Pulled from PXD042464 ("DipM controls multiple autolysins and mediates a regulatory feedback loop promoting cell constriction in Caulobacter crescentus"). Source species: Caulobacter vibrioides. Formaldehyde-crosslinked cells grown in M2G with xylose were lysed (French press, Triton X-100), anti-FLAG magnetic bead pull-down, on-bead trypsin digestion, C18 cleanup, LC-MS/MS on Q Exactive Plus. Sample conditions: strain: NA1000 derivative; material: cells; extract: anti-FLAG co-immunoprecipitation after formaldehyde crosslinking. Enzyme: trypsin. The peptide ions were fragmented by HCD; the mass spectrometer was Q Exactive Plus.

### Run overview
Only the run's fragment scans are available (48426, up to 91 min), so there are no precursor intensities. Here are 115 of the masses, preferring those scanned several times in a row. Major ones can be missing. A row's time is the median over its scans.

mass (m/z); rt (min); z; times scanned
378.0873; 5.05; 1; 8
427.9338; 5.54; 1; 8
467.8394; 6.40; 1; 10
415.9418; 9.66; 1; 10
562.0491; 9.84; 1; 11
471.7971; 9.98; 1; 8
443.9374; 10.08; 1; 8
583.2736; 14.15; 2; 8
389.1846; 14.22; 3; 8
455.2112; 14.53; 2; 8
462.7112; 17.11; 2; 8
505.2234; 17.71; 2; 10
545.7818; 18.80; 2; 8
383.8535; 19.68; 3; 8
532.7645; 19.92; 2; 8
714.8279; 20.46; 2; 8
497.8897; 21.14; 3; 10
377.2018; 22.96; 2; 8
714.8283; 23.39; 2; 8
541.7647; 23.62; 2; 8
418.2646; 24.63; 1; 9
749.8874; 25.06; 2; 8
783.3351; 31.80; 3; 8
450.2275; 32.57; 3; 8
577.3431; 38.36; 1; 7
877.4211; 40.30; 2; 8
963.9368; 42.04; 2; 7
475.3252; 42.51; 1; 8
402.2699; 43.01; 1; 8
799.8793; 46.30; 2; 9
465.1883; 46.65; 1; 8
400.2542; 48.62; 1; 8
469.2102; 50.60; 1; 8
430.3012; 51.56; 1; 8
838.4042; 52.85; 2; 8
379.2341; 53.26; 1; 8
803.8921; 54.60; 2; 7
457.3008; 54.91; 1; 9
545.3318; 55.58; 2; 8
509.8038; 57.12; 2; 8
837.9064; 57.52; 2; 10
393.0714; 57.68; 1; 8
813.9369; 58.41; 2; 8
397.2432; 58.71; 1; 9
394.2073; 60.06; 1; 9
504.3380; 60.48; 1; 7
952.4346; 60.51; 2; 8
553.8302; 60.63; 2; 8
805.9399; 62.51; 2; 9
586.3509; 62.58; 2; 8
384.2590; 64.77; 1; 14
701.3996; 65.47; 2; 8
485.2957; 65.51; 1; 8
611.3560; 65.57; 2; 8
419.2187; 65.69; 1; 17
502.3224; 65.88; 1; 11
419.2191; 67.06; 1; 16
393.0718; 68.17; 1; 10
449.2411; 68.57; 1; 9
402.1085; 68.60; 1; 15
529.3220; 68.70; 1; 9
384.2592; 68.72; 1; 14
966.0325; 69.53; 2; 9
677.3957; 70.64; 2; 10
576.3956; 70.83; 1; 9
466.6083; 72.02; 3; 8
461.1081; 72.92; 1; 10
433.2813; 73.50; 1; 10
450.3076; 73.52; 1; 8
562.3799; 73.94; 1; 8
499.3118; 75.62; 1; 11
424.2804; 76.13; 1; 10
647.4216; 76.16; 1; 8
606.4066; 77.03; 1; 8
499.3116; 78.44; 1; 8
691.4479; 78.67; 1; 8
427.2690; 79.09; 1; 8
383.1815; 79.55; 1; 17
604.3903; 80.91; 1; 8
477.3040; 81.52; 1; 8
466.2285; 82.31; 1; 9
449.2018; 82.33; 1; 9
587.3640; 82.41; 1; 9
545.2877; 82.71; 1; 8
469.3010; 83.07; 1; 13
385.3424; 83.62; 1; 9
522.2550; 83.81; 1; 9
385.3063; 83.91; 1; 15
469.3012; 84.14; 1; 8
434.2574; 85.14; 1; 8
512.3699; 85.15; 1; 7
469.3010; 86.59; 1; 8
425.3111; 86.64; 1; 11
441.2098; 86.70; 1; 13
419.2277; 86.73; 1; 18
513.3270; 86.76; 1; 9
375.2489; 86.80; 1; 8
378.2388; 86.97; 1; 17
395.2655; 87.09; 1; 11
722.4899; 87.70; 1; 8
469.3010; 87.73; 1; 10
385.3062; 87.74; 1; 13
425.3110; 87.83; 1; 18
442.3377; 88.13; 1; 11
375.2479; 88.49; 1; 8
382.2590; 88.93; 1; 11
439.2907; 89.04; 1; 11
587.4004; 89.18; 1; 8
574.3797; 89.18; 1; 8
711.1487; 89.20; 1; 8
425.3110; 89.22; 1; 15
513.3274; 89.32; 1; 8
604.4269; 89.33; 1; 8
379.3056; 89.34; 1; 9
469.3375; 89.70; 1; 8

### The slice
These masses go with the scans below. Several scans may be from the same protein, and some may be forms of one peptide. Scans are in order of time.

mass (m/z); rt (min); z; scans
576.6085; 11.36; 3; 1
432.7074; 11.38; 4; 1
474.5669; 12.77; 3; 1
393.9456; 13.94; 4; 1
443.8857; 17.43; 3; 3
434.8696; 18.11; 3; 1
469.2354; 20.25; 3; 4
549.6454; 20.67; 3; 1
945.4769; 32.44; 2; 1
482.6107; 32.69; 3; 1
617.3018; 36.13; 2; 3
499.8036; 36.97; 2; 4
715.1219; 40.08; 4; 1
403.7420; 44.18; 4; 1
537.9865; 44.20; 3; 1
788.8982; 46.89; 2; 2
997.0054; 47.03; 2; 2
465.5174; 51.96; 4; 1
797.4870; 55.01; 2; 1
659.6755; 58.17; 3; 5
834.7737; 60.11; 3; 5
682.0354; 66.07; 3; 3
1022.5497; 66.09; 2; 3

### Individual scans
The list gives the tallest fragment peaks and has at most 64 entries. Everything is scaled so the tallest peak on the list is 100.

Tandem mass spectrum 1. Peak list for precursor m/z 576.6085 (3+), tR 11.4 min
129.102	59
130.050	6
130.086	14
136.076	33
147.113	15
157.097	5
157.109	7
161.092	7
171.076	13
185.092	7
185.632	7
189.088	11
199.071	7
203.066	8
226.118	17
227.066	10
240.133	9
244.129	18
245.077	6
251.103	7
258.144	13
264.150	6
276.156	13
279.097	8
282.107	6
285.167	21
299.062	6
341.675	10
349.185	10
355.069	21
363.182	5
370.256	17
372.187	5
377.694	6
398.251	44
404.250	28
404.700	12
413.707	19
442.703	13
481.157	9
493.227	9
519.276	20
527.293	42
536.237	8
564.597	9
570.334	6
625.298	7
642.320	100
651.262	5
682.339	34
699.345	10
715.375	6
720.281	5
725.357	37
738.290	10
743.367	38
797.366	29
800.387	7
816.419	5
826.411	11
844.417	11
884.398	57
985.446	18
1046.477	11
Hits:
#1 RQIEDTTSDYDKEK (99%)
Protein: Chaperonin GroEL (groEL, B8H163)
Annotated peaks: 642.320 b5 | 129.102 y1-H2O | 884.398 y7 | 398.251 b3 | 527.293 b4 | 743.367 b6 | 725.357 b6-H2O | 682.339 y5 | 136.076 imm Y | 797.366 y6 | 404.250 y3 | 285.167 b2 | 519.276 y4 | 413.707 b7-H2O++ | 985.446 y8 | 244.129 internal DK | 370.256 a3 | 147.113 y1 | 130.086 y1-NH3 | 276.156 y2 | 258.144 y2-H2O | 171.076 internal TS-H2O | 442.703 y7++ | 1046.477 b9 | 189.088 internal TS | 826.411 b7-H2O | 844.417 b7 | 341.675 y5++ | 227.066 internal ED-H2O | 493.227 y8++ | 481.157 internal SDYD | 279.097 internal DY | 203.066 internal SD | 536.237 internal YDKE | 161.092 internal TS-CO | 625.298 b5-NH3 | 251.103 internal DY-CO | 245.077 internal ED | 715.375 a6 | 264.150 b4++ | 372.187 b6++ | 363.182 b6-H2O++ | 816.419 a7

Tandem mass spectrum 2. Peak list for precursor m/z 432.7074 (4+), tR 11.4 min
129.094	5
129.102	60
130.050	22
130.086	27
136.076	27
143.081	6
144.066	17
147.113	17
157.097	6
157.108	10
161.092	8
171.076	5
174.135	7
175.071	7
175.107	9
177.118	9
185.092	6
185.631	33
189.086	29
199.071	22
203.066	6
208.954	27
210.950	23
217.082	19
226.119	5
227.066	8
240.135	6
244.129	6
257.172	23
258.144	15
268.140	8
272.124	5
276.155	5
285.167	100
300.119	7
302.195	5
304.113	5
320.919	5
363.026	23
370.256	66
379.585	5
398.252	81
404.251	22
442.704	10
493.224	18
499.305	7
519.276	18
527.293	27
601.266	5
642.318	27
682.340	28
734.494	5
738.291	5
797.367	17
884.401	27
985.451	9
The same neutral mass as scan 1, at another charge and at about the same time. Recurring here: that scan's y3, y4, y5, y6, y7, y7++, y8 and y8++.
Hits:
#1 RQIEDTTSDYDKEK (99%)
Protein: Chaperonin GroEL (groEL, B8H163)
Annotated peaks: 285.167 b2 | 398.252 b3 | 370.256 a3 | 129.102 y1-H2O | 189.086 internal TS | 682.340 y5 | 527.293 b4 | 130.086 y1-NH3 | 136.076 imm Y | 642.318 b5 | 884.401 y7 | 257.172 a2 | 199.071 internal DT-H2O | 404.251 y3 | 217.082 internal DT | 519.276 y4 | 493.224 y8++ | 147.113 y1 | 797.367 y6 | 258.144 y2-H2O | 442.704 y7++ | 985.451 y8 | 161.092 internal TS-CO | 268.140 b2-NH3 | 175.071 internal SD-CO | 203.066 internal SD | 244.129 internal DK | 171.076 internal TS-H2O | 276.155 y2 | 601.266 y10++ | 304.113 internal TSD

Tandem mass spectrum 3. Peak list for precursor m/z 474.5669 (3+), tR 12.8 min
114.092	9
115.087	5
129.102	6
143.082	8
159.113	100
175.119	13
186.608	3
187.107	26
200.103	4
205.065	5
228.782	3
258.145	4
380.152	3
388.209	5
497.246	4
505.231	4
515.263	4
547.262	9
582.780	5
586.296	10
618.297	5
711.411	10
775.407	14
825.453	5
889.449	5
Hits:
#1 SVAAGM[+15.9949]NPM[+15.9949]DLKR (99%)
Protein: Chaperonin GroEL (groEL, B8H163)
Annotated peaks: 159.113 a2 | 187.107 b2 | 775.407 y6 | 175.119 y1 | 711.411 y6-CH4SO | 586.296 y11-CH4SO++ | 547.262 y9++ | 143.082 internal AA | 825.453 y7-CH4SO | 889.449 y7 | 582.780 y10++ | 205.065 internal GM[+15.9949] | 618.297 y11++ | 115.087 internal AA-CO | 388.209 y6++ | 200.103 internal AAG | 515.263 y9-CH4SO++ | 258.145 b3

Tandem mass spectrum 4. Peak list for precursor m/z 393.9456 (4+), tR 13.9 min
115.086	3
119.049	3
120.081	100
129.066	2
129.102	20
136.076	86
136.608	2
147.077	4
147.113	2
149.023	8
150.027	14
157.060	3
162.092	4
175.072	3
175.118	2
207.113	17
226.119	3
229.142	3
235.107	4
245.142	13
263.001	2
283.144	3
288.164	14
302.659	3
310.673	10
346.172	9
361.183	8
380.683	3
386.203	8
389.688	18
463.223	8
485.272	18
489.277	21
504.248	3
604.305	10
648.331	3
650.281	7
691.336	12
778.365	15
Hits:
#1 AAKDVYFSSDARDK (99%)
Protein: Chaperonin GroEL (groEL, B8H163)
Annotated peaks: 120.081 imm F | 136.076 imm Y | 489.277 y4 | 129.102 y1-H2O | 485.272 b5 | 389.688 y7++ | 207.113 internal FS-CO | 778.365 y7 | 245.142 y4++ | 691.336 y6 | 604.305 y5 | 346.172 y6++ | 463.223 y8++ | 386.203 b4 | 147.077 internal SS-CO | 235.107 internal FS | 157.060 internal SS-H2O | 115.086 a2 | 302.659 y5++ | 648.331 b6 | 380.683 y7-H2O++ | 175.072 internal SS | 147.113 y1

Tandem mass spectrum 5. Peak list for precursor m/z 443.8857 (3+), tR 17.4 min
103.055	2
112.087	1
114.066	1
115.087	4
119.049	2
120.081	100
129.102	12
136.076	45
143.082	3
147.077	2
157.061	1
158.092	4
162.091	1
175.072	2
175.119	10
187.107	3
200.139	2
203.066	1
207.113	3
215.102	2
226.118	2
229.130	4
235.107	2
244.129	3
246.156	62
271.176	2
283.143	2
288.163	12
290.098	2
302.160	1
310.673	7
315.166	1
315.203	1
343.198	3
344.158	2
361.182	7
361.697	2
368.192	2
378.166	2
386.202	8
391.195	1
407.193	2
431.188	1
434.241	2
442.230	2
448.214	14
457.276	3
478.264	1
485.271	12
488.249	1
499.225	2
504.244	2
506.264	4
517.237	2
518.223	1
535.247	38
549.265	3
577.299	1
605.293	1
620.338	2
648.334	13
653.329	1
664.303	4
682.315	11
Compared with scan 4, the neutral mass is about 243.12 Da lighter. Recurring here: scan 4's b4, b5 and b6. Shifted by that mass: scan 4's y4 to 246.156 (y2 here), y5 to 361.182 (y3 here), y6 to 448.214 (y4 here), y7 to 535.247 (y5 here).
Hits:
#1 AAKDVYFSSDAR (99%)
Protein: Chaperonin GroEL (groEL, B8H163)
Annotated peaks: 120.081 imm F | 246.156 y2 | 136.076 imm Y | 535.247 y5 | 448.214 y4 | 648.334 b6 | 485.271 b5 | 682.315 y6 | 175.119 y1 | 386.202 b4 | 361.182 y3 | 115.087 a2 | 158.092 y1-NH3 | 229.130 y2-NH3 | 664.303 y6-H2O | 244.129 internal KD | 207.113 internal FS-CO | 187.107 internal DV-CO | 143.082 b2 | 343.198 internal KDV | 457.276 a5 | 235.107 internal FS | 620.338 a6 | 368.192 b4-H2O | 175.072 internal SS | 147.077 internal SS-CO | 290.098 internal SSD | 378.166 internal DVY | 215.102 internal DV | 200.139 internal AK | 271.176 b3 | 517.237 y5-H2O | 344.158 y3-NH3 | 518.223 y5-NH3 | 315.166 internal AKD | 203.066 internal SD | 431.188 y4-NH3 | 112.087 imm R-NH3 | 157.061 internal SS-H2O

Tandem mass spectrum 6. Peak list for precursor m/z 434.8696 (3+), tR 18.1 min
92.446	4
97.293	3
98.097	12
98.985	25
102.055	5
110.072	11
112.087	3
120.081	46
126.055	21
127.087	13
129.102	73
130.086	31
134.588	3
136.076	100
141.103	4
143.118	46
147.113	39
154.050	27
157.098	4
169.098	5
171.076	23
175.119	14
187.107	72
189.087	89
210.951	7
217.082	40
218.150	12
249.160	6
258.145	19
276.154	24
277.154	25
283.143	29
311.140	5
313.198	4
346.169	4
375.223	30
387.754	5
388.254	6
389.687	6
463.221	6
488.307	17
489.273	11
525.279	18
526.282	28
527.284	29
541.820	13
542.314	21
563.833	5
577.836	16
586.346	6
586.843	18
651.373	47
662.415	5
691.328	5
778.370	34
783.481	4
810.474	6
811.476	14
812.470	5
Against scan 4, the neutral mass is about 270.17 Da lighter. The peaks in common include that scan's y1, y4, y6, y6++, y7, y7++ and y8++.
Hits:
#1 DVYFSSDARDK (99%)
Protein: Chaperonin GroEL (groEL, B8H163)
Annotated peaks: 136.076 imm Y | 129.102 y1-H2O | 187.107 a2 | 120.081 imm F | 147.113 y1 | 778.370 y7 | 130.086 y1-NH3 | 489.273 y4 | 389.687 y7++ | 463.221 y8++ | 691.328 y6 | 346.169 y6++ | 112.087 imm R-NH3

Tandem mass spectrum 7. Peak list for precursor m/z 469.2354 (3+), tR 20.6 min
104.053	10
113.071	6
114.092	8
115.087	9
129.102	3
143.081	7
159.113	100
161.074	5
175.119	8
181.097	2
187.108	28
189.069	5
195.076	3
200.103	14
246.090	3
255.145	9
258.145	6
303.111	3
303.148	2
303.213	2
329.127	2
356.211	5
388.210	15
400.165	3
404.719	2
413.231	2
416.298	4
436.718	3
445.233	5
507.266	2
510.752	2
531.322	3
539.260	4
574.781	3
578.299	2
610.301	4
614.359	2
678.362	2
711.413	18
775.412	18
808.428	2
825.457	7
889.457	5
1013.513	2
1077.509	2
Against scan 3, this peptide measures about 15.99 Da lighter. Recurring here: scan 3's b2, b3, y1, y6, y6++ and y7. Moved by the same mass, divided by the ion's charge: scan 3's y9++ to 539.260, y10++ to 574.781, y11++ to 610.301.
Hits:
#1 SVAAGMNPM[+15.9949]DLKR (99%)
Protein: Chaperonin GroEL (groEL, B8H163)
Annotated peaks: 159.113 a2 | 187.108 b2 | 775.412 y6 | 711.413 y6-CH4SO | 388.210 y6++ | 200.103 internal AAG | 104.053 imm M | 115.087 internal AA-CO | 175.119 y1 | 143.081 internal AA | 825.457 y7-CH4SO | 258.145 b3 | 445.233 y7++ | 889.457 y7 | 189.069 internal GM | 356.211 y6-CH4SO++ | 161.074 internal GM-CO | 539.260 y9++ | 416.298 y3 | 610.301 y11++ | 436.718 y7-NH3++ | 303.111 internal GMN | 246.090 internal MN | 574.781 y10++ | 531.322 y4 | 400.165 internal GMNP | 1077.509 y9 | 1013.513 y9-CH4SO | 413.231 y7-CH4SO++ | 578.299 y11-CH4SO++ | 303.213 y2 | 614.359 y5-CH4SO | 507.266 y9-CH4SO++ | 510.752 y8++ | 678.362 y5

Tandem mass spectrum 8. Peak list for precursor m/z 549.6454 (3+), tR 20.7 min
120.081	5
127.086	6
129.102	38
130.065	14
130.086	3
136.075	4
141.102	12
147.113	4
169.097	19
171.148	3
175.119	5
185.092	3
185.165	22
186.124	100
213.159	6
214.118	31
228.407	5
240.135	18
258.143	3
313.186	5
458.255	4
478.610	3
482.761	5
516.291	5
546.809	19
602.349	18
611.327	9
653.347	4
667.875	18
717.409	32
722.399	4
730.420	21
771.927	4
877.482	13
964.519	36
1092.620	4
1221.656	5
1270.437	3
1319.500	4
Hits:
#1 NVVIEKSFGAPRTTK (99%)
Protein: Chaperonin GroEL (groEL, B8H163)
Annotated peaks: 186.124 a2 | 129.102 y1-H2O | 964.519 y9 | 717.409 y13++ | 214.118 b2 | 185.165 internal VI-CO | 730.420 y7 | 169.097 internal AP | 546.809 y10++ | 667.875 y12++ | 240.135 internal EK-H2O | 877.482 y8 | 141.102 internal AP-CO | 611.327 y11++ | 213.159 internal VI | 1221.656 y11 | 120.081 imm F | 482.761 y9++ | 313.186 b3 | 147.113 y1 | 1092.620 y10 | 478.610 y13+++ | 130.086 y1-NH3 | 258.143 internal EK

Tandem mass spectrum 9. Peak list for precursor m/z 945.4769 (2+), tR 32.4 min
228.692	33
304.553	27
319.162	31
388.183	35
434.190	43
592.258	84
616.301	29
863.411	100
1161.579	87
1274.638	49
Hits:
#1 VTTNAEIAQVGTISAN[+0.9840]GDK (90%)
Protein: Chaperonin GroEL (groEL, B8H163)
Annotated peaks: 863.411 y9 | 1161.579 y12 | 592.258 y6 | 434.190 y4 | 388.183 internal TTNA | 319.162 y3 | 616.301 b6

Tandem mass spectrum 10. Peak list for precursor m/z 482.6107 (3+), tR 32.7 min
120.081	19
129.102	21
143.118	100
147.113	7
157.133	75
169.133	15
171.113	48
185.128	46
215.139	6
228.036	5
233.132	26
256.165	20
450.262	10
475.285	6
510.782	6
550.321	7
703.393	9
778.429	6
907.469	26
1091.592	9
Hits:
#1 AVAIAIEDIKTSSK (99%)
Protein: Chaperonin GroEL (groEL, B8H163)
Annotated peaks: 143.118 a2 | 157.133 internal AI-CO | 171.113 b2 | 185.128 internal AI | 907.469 y8 | 129.102 y1-H2O | 256.165 internal AIA | 1091.592 y10 | 550.321 y5 | 147.113 y1 | 778.429 y7 | 510.782 y9++

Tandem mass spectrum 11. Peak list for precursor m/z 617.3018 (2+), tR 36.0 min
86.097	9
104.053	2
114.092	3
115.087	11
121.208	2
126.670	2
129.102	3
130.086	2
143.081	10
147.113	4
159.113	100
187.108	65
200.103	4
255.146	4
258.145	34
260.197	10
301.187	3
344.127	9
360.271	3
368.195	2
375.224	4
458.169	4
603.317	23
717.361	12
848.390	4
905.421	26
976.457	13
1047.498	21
Against scan 7, the neutral mass is about 172.10 Da lighter. Shared peaks include scan 7's b2 and b3. Shifted by that mass: that scan's y6 to 603.317 (y5 here), y7 to 717.361 (y6 here), y9 to 905.421 (y8 here).
Hits:
#1 SVAAGMNPMDLK (99%)
Protein: Chaperonin GroEL (groEL, B8H163)
Annotated peaks: 159.113 a2 | 187.108 b2 | 258.145 b3 | 905.421 y8 | 603.317 y5 | 1047.498 y10 | 976.457 y9 | 717.361 y6 | 115.087 internal AA-CO | 260.197 y2 | 143.081 internal AA | 86.097 imm L/I | 344.127 internal PMD | 375.224 y3 | 200.103 internal AAG | 458.169 internal NPMD | 147.113 y1 | 129.102 y1-H2O | 104.053 imm M | 368.195 b5-H2O | 130.086 y1-NH3

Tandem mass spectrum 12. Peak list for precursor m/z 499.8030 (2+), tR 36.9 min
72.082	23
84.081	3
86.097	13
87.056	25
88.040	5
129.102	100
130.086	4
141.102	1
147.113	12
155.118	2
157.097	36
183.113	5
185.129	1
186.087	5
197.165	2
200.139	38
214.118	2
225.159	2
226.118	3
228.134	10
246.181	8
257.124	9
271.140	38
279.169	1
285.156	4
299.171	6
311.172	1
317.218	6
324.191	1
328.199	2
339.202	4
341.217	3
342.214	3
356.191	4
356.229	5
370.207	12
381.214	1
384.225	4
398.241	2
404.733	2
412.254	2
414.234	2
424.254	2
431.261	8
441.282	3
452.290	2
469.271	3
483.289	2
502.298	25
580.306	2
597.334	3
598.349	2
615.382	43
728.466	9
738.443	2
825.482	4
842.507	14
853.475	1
Hits:
#1 GVNILANAVK (99%)
Protein: Chaperonin GroEL (groEL, B8H163)
Annotated peaks: 129.102 a2 | 615.382 y6 | 271.140 b3 | 200.139 internal NI-CO | 157.097 b2 | 87.056 imm N | 502.298 y5 | 72.082 imm V | 842.507 y8 | 86.097 imm L/I | 147.113 y1 | 370.207 internal LANA | 228.134 internal NI | 257.124 internal ANA | 728.466 y7 | 246.181 y2 | 431.261 y4 | 317.218 y3 | 299.171 internal LAN | 356.229 a4 | 186.087 internal AN | 130.086 y1-NH3 | 285.156 internal NAV | 356.191 internal ANAV | 825.482 y8-NH3 | 384.225 b4 | 341.217 internal NIL | 84.081 imm K-NH3 | 214.118 internal VN | 414.234 y4-NH3 | 412.254 internal NILA | 185.129 internal LA

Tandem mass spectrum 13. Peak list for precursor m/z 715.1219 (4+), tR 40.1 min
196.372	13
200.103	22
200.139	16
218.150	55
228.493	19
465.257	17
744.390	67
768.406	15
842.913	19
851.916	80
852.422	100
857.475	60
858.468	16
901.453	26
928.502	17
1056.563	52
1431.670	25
Hits:
#1 KVTTNAEIAQVGTISAN[-17.0265]GDKEVGEMIAK (35%)
Protein: Chaperonin GroEL (groEL, B8H163), if the peptide is right
Annotated peaks: 852.422 y17++ isotope | 851.916 y17++ | 744.390 b7 | 857.475 b8 | 218.150 y2 | 1056.563 b10 | 901.453 y18++ | 1431.670 y14 | 200.103 internal AQ | 842.913 y17-H2O++ | 928.502 b9 | 200.139 y2-H2O

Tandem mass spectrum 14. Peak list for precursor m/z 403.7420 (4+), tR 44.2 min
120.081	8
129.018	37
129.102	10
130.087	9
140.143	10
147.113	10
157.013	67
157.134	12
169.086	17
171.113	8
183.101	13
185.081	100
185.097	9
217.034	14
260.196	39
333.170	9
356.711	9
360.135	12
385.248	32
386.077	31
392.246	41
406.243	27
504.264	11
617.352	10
Hits:
#1 RGIDKAVAIAIEDIK (90%)
Protein: Chaperonin GroEL (groEL, B8H163)
Annotated peaks: 260.196 y2 | 406.243 b8++ | 504.264 y4 | 617.352 y5 | 147.113 y1 | 129.102 y1-H2O | 130.087 y1-NH3

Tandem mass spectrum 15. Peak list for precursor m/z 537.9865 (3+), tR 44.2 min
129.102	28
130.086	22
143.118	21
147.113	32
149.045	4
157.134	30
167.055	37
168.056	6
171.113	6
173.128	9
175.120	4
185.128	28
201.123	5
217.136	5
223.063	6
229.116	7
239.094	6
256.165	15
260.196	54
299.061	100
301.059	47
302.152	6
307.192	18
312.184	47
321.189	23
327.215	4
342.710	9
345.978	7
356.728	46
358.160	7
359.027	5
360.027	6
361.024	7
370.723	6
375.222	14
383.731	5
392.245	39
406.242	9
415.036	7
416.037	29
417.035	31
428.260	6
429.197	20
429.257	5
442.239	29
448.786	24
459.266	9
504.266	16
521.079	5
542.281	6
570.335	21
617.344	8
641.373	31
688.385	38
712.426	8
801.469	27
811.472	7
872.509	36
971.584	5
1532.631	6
The same neutral mass as scan 14, in a different charge state and at about the same time. Shared peaks include that scan's b8++, y1, y2, y4 and y5.
Hits:
#1 RGIDKAVAIAIEDIK (99%)
Protein: Chaperonin GroEL (groEL, B8H163)
Annotated peaks: 260.196 y2 | 312.184 b6-H2O++ | 688.385 y6 | 872.509 y8 | 147.113 y1 | 641.373 b6 | 442.239 b4 | 129.102 y1-H2O | 801.469 y7 | 321.189 b6++ | 130.086 y1-NH3 | 570.335 b5 | 429.197 internal AIED | 504.266 y4 | 256.165 internal AIA | 375.222 y3 | 406.242 b8++ | 617.344 y5 | 811.472 b8 | 358.160 internal IED | 370.723 b7++ | 971.584 y9 | 327.215 b3

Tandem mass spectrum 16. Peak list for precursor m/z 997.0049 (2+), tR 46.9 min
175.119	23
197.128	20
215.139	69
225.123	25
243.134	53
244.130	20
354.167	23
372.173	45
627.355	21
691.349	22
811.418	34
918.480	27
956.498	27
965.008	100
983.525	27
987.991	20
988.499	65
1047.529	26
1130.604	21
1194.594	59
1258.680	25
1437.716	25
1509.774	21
Hits:
#1 EIELADKFENLGAQM[+15.9949]IR (99%)
Protein: Chaperonin GroEL (groEL, B8H163)
Annotated peaks: 965.008 precursor-CH4SO++ | 215.139 a2 | 988.499 precursor-NH3++ | 1194.594 y10 | 243.134 b2 | 372.173 b3 | 811.418 y14++ | 918.480 y8 | 983.525 y9-CH4SO | 1047.529 y9 | 1437.716 y12 | 225.123 b2-H2O | 354.167 b3-H2O | 175.119 y1 | 691.349 y6 | 627.355 y6-CH4SO | 987.991 precursor-H2O++ | 244.130 internal DK

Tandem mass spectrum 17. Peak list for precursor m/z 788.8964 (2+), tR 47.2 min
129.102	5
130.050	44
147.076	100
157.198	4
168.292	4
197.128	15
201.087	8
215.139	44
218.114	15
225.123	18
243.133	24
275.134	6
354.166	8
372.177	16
Relative to scan 16, this peptide measures about 416.22 Da lighter. Recurring here: scan 16's b2 and b3. Shifted by that mass: that scan's y6 to 275.134 (y3 here).
Hits:
#1 EIELADKFENLGAQ (90%)
Protein: Chaperonin GroEL (groEL, B8H163)
Annotated peaks: 147.076 y1 | 130.050 y1-NH3 | 215.139 a2 | 243.133 b2 | 225.123 b2-H2O | 372.177 b3 | 218.114 y2 | 201.087 y2-NH3 | 354.166 b3-H2O | 275.134 y3

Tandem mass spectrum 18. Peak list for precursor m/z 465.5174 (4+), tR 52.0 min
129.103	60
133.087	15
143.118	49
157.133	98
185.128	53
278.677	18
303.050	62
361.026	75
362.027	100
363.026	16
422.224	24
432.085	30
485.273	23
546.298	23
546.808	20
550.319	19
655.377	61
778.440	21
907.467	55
Compared with scan 10, this peptide measures about 413.23 Da heavier. Recurring here: that scan's y5, y7 and y8.
Hits:
#1 GIDKAVAIAIEDIKTSSK (90%)
Protein: Chaperonin GroEL (groEL, B8H163)
Annotated peaks: 655.377 b7 | 129.103 y1-H2O | 907.467 y8 | 143.118 a2 | 422.224 y4 | 546.298 y10++ | 485.273 b5 | 778.440 y7 | 550.319 y5

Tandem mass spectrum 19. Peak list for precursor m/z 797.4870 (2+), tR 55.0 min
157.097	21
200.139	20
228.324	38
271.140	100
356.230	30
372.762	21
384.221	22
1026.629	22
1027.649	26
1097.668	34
Compared with scan 12, this peptide measures about 595.37 Da heavier. Recurring here: that scan's b2, b3 and b4. Moved by the same mass: scan 12's y4 to 1026.629 (y10 here), y5 to 1097.668 (y11 here).
Hits:
#1 GVNILANAVKVTLGPK (90%)
Protein: Chaperonin GroEL (groEL, B8H163)
Annotated peaks: 271.140 b3 | 1097.668 y11 | 356.230 a4 | 1026.629 y10 | 384.221 b4 | 157.097 b2

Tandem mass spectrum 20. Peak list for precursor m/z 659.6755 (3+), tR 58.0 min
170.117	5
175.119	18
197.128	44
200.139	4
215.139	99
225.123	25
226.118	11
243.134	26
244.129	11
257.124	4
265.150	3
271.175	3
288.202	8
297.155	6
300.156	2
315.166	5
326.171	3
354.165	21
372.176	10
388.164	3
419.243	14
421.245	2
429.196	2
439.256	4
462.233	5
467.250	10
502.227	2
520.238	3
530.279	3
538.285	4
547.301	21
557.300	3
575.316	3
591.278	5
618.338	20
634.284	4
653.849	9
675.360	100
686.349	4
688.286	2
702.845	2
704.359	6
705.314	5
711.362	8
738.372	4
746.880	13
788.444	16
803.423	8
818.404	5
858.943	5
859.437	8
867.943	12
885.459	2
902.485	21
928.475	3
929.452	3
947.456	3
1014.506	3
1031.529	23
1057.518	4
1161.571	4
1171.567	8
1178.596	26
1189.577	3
Against scan 16, the neutral mass is about 15.99 Da lighter. Shared peaks include that scan's b2, b3 and y1. Moved by the same mass, divided by the ion's charge: scan 16's y6 to 675.360, y8 to 902.485, y9 to 1031.529, y10 to 1178.596, y14++ to 803.423.
Hits:
#1 EIELADKFENLGAQMIR (99%)
Protein: Chaperonin GroEL (groEL, B8H163)
Annotated peaks: 675.360 y6 | 215.139 a2 | 1178.596 y10 | 243.134 b2 | 225.123 b2-H2O | 1031.529 y9 | 902.485 y8 | 354.165 b3-H2O | 547.301 y4 | 618.338 y5 | 175.119 y1 | 788.444 y7 | 419.243 y3 | 746.880 y13++ | 867.943 y15++ | 244.129 internal DK | 372.176 b3 | 467.250 b4-H2O | 653.849 y11++ | 711.362 y12++ | 859.437 y15-NH3++ | 1171.567 b10-H2O | 803.423 y14++ | 288.202 y2 | 858.943 y15-H2O++ | 315.166 internal ADK | 462.233 internal ADKF | 257.124 internal GAQ | 738.372 y13-NH3++ | 1161.571 y10-NH3 | 1057.518 b9-H2O | 538.285 b5-H2O | 928.475 b8-H2O | 1014.506 y9-NH3 | 530.279 y4-NH3 | 929.452 b8-NH3 | 520.238 internal DKFE | 271.175 y2-NH3 | 388.164 internal GAQM | 1189.577 b10 | 429.196 internal ELAD | 300.156 internal LAD | 702.845 y12-NH3++ | 885.459 y8-NH3

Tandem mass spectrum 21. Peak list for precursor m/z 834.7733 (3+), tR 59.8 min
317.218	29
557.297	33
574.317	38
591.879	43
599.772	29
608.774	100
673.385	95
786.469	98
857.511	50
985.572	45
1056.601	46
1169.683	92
Hits:
#1 TNDKAGDGTTTATVLAQAIVQEGLK (90%)
Protein: Chaperonin GroEL (groEL, B8H163)
Annotated peaks: 608.774 b13-H2O++ | 786.469 y7 | 673.385 y6 | 1169.683 y11 | 857.511 y8 | 1056.601 y10 | 985.572 y9 | 574.317 y5 | 317.218 y3

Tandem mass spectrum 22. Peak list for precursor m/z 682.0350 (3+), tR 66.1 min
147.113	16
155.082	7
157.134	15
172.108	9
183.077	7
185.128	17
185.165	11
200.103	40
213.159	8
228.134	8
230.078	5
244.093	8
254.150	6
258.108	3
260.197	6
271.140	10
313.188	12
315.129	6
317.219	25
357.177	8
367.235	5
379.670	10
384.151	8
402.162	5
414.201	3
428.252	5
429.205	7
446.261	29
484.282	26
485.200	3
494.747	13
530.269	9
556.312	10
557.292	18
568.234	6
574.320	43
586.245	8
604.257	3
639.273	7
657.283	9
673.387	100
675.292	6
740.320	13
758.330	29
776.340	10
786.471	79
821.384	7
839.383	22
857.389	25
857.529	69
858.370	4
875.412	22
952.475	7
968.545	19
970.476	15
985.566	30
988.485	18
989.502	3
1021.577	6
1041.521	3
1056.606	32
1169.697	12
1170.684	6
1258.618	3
Relative to scan 21, the neutral mass is about 458.21 Da lighter. Recurring here: scan 21's y3, y5, y6, y7, y9, y10 and y11.
Hits:
#1 AGDGTTTATVLAQAIVQEGLK (99%)
Protein: Chaperonin GroEL (groEL, B8H163)
Annotated peaks: 673.387 y6 | 786.471 y7 | 574.320 y5 | 200.103 internal AQ | 1056.606 y10 | 985.566 y9 | 446.261 y4 | 758.330 b9-H2O | 484.282 y9-H2O++ | 317.219 y3 | 875.412 b10 | 968.545 y9-NH3 | 557.292 y5-NH3 | 988.485 b11 | 185.128 internal LA | 147.113 y1 | 157.134 internal LA-CO | 970.476 b11-H2O | 313.188 internal LAQ | 1169.697 y11 | 185.165 internal VL-CO | 556.312 y5-H2O | 271.140 internal AQA | 776.340 b9 | 657.283 b8-H2O | 172.108 internal AQ-CO | 384.151 b5-H2O | 586.245 b7-H2O | 244.093 b3 | 357.177 internal VQE | 213.159 internal VL | 228.134 internal VQ | 315.129 internal QEG | 260.197 y2 | 675.292 b8 | 230.078 internal GDG | 402.162 b5 | 428.252 y4-H2O | 414.201 internal VQEG | 1258.618 b14 | 258.108 internal QE | 1041.521 b12-H2O | 485.200 b6-H2O | 604.257 b7

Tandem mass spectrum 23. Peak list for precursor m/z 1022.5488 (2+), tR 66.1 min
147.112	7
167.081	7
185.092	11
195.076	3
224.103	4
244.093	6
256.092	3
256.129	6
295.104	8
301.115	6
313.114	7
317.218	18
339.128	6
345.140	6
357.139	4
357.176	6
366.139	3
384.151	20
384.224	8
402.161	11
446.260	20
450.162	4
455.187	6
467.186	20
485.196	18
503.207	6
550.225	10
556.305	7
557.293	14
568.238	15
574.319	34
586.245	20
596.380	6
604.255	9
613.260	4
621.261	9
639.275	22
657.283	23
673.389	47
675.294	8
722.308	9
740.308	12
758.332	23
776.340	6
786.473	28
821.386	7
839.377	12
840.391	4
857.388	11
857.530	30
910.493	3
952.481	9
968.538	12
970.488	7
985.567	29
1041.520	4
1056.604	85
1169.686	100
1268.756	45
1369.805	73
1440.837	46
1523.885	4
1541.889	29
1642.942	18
The same neutral mass as scan 22, at another charge and at about the same time. Recurring here: that scan's y3, y4, y5, y6, y7, y9, y10 and y11.
Hits:
#1 AGDGTTTATVLAQAIVQEGLK (99%)
Protein: Chaperonin GroEL (groEL, B8H163)
Annotated peaks: 1169.686 y11 | 1056.604 y10 | 1369.805 y13 | 673.389 y6 | 1440.837 y14 | 1268.756 y12 | 574.319 y5 | 1541.889 y15 | 985.567 y9 | 786.473 y7 | 758.332 b9-H2O | 657.283 b8-H2O | 446.260 y4 | 586.245 b7-H2O | 384.151 b5-H2O | 317.218 y3 | 1642.942 y16 | 485.196 b6-H2O | 557.293 y5-NH3 | 968.538 y9-NH3 | 402.161 b5 | 604.255 b7 | 675.294 b8 | 384.224 internal LAQA | 147.112 y1 | 556.305 y5-H2O | 970.488 b11-H2O | 301.115 b4 | 776.340 b9 | 244.093 b3 | 503.207 b6 | 357.176 internal VQE | 1041.520 b12-H2O | 1523.885 y15-H2O

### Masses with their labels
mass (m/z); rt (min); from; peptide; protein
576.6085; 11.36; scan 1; RQIEDTTSDYDKEK; groEL
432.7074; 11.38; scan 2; RQIEDTTSDYDKEK; groEL
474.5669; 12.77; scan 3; SVAAGM[+15.9949]NPM[+15.9949]DLKR; groEL
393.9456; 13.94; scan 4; AAKDVYFSSDARDK; groEL
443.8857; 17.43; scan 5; AAKDVYFSSDAR; groEL
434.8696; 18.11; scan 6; DVYFSSDARDK; groEL
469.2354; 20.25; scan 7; SVAAGMNPM[+15.9949]DLKR; groEL
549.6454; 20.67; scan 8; NVVIEKSFGAPRTTK; groEL
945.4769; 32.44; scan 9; VTTNAEIAQVGTISAN[+0.9840]GDK; groEL
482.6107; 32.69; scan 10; AVAIAIEDIKTSSK; groEL
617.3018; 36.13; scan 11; SVAAGMNPMDLK; groEL
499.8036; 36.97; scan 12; GVNILANAVK; groEL
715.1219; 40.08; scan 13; KVTTNAEIAQVGTISAN[-17.0265]GDKEVGEMIAK (only a guess); groEL, if the peptide is right
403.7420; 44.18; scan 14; RGIDKAVAIAIEDIK; groEL
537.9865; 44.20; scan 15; RGIDKAVAIAIEDIK; groEL
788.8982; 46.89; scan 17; EIELADKFENLGAQ; groEL
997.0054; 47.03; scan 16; EIELADKFENLGAQM[+15.9949]IR; groEL
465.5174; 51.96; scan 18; GIDKAVAIAIEDIKTSSK; groEL
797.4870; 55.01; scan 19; GVNILANAVKVTLGPK; groEL
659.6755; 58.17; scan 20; EIELADKFENLGAQMIR; groEL
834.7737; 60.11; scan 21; TNDKAGDGTTTATVLAQAIVQEGLK; groEL
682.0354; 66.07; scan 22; AGDGTTTATVLAQAIVQEGLK; groEL
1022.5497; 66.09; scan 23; AGDGTTTATVLAQAIVQEGLK; groEL

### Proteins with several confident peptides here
- Scans 1, 2, 3, 4, 5, 6, 7, 8, 9, 10, 11, 12, 14, 15, 16, 17, 18, 19, 20, 21, 22 and 23: 17 peptides of Chaperonin GroEL (groEL, B8H163). These scans cover residues 2-15, 19-34, 37-51, 59-75, 81-136, 138-156 and 351-364 of its 547 residues. Scan 13 may belong here too.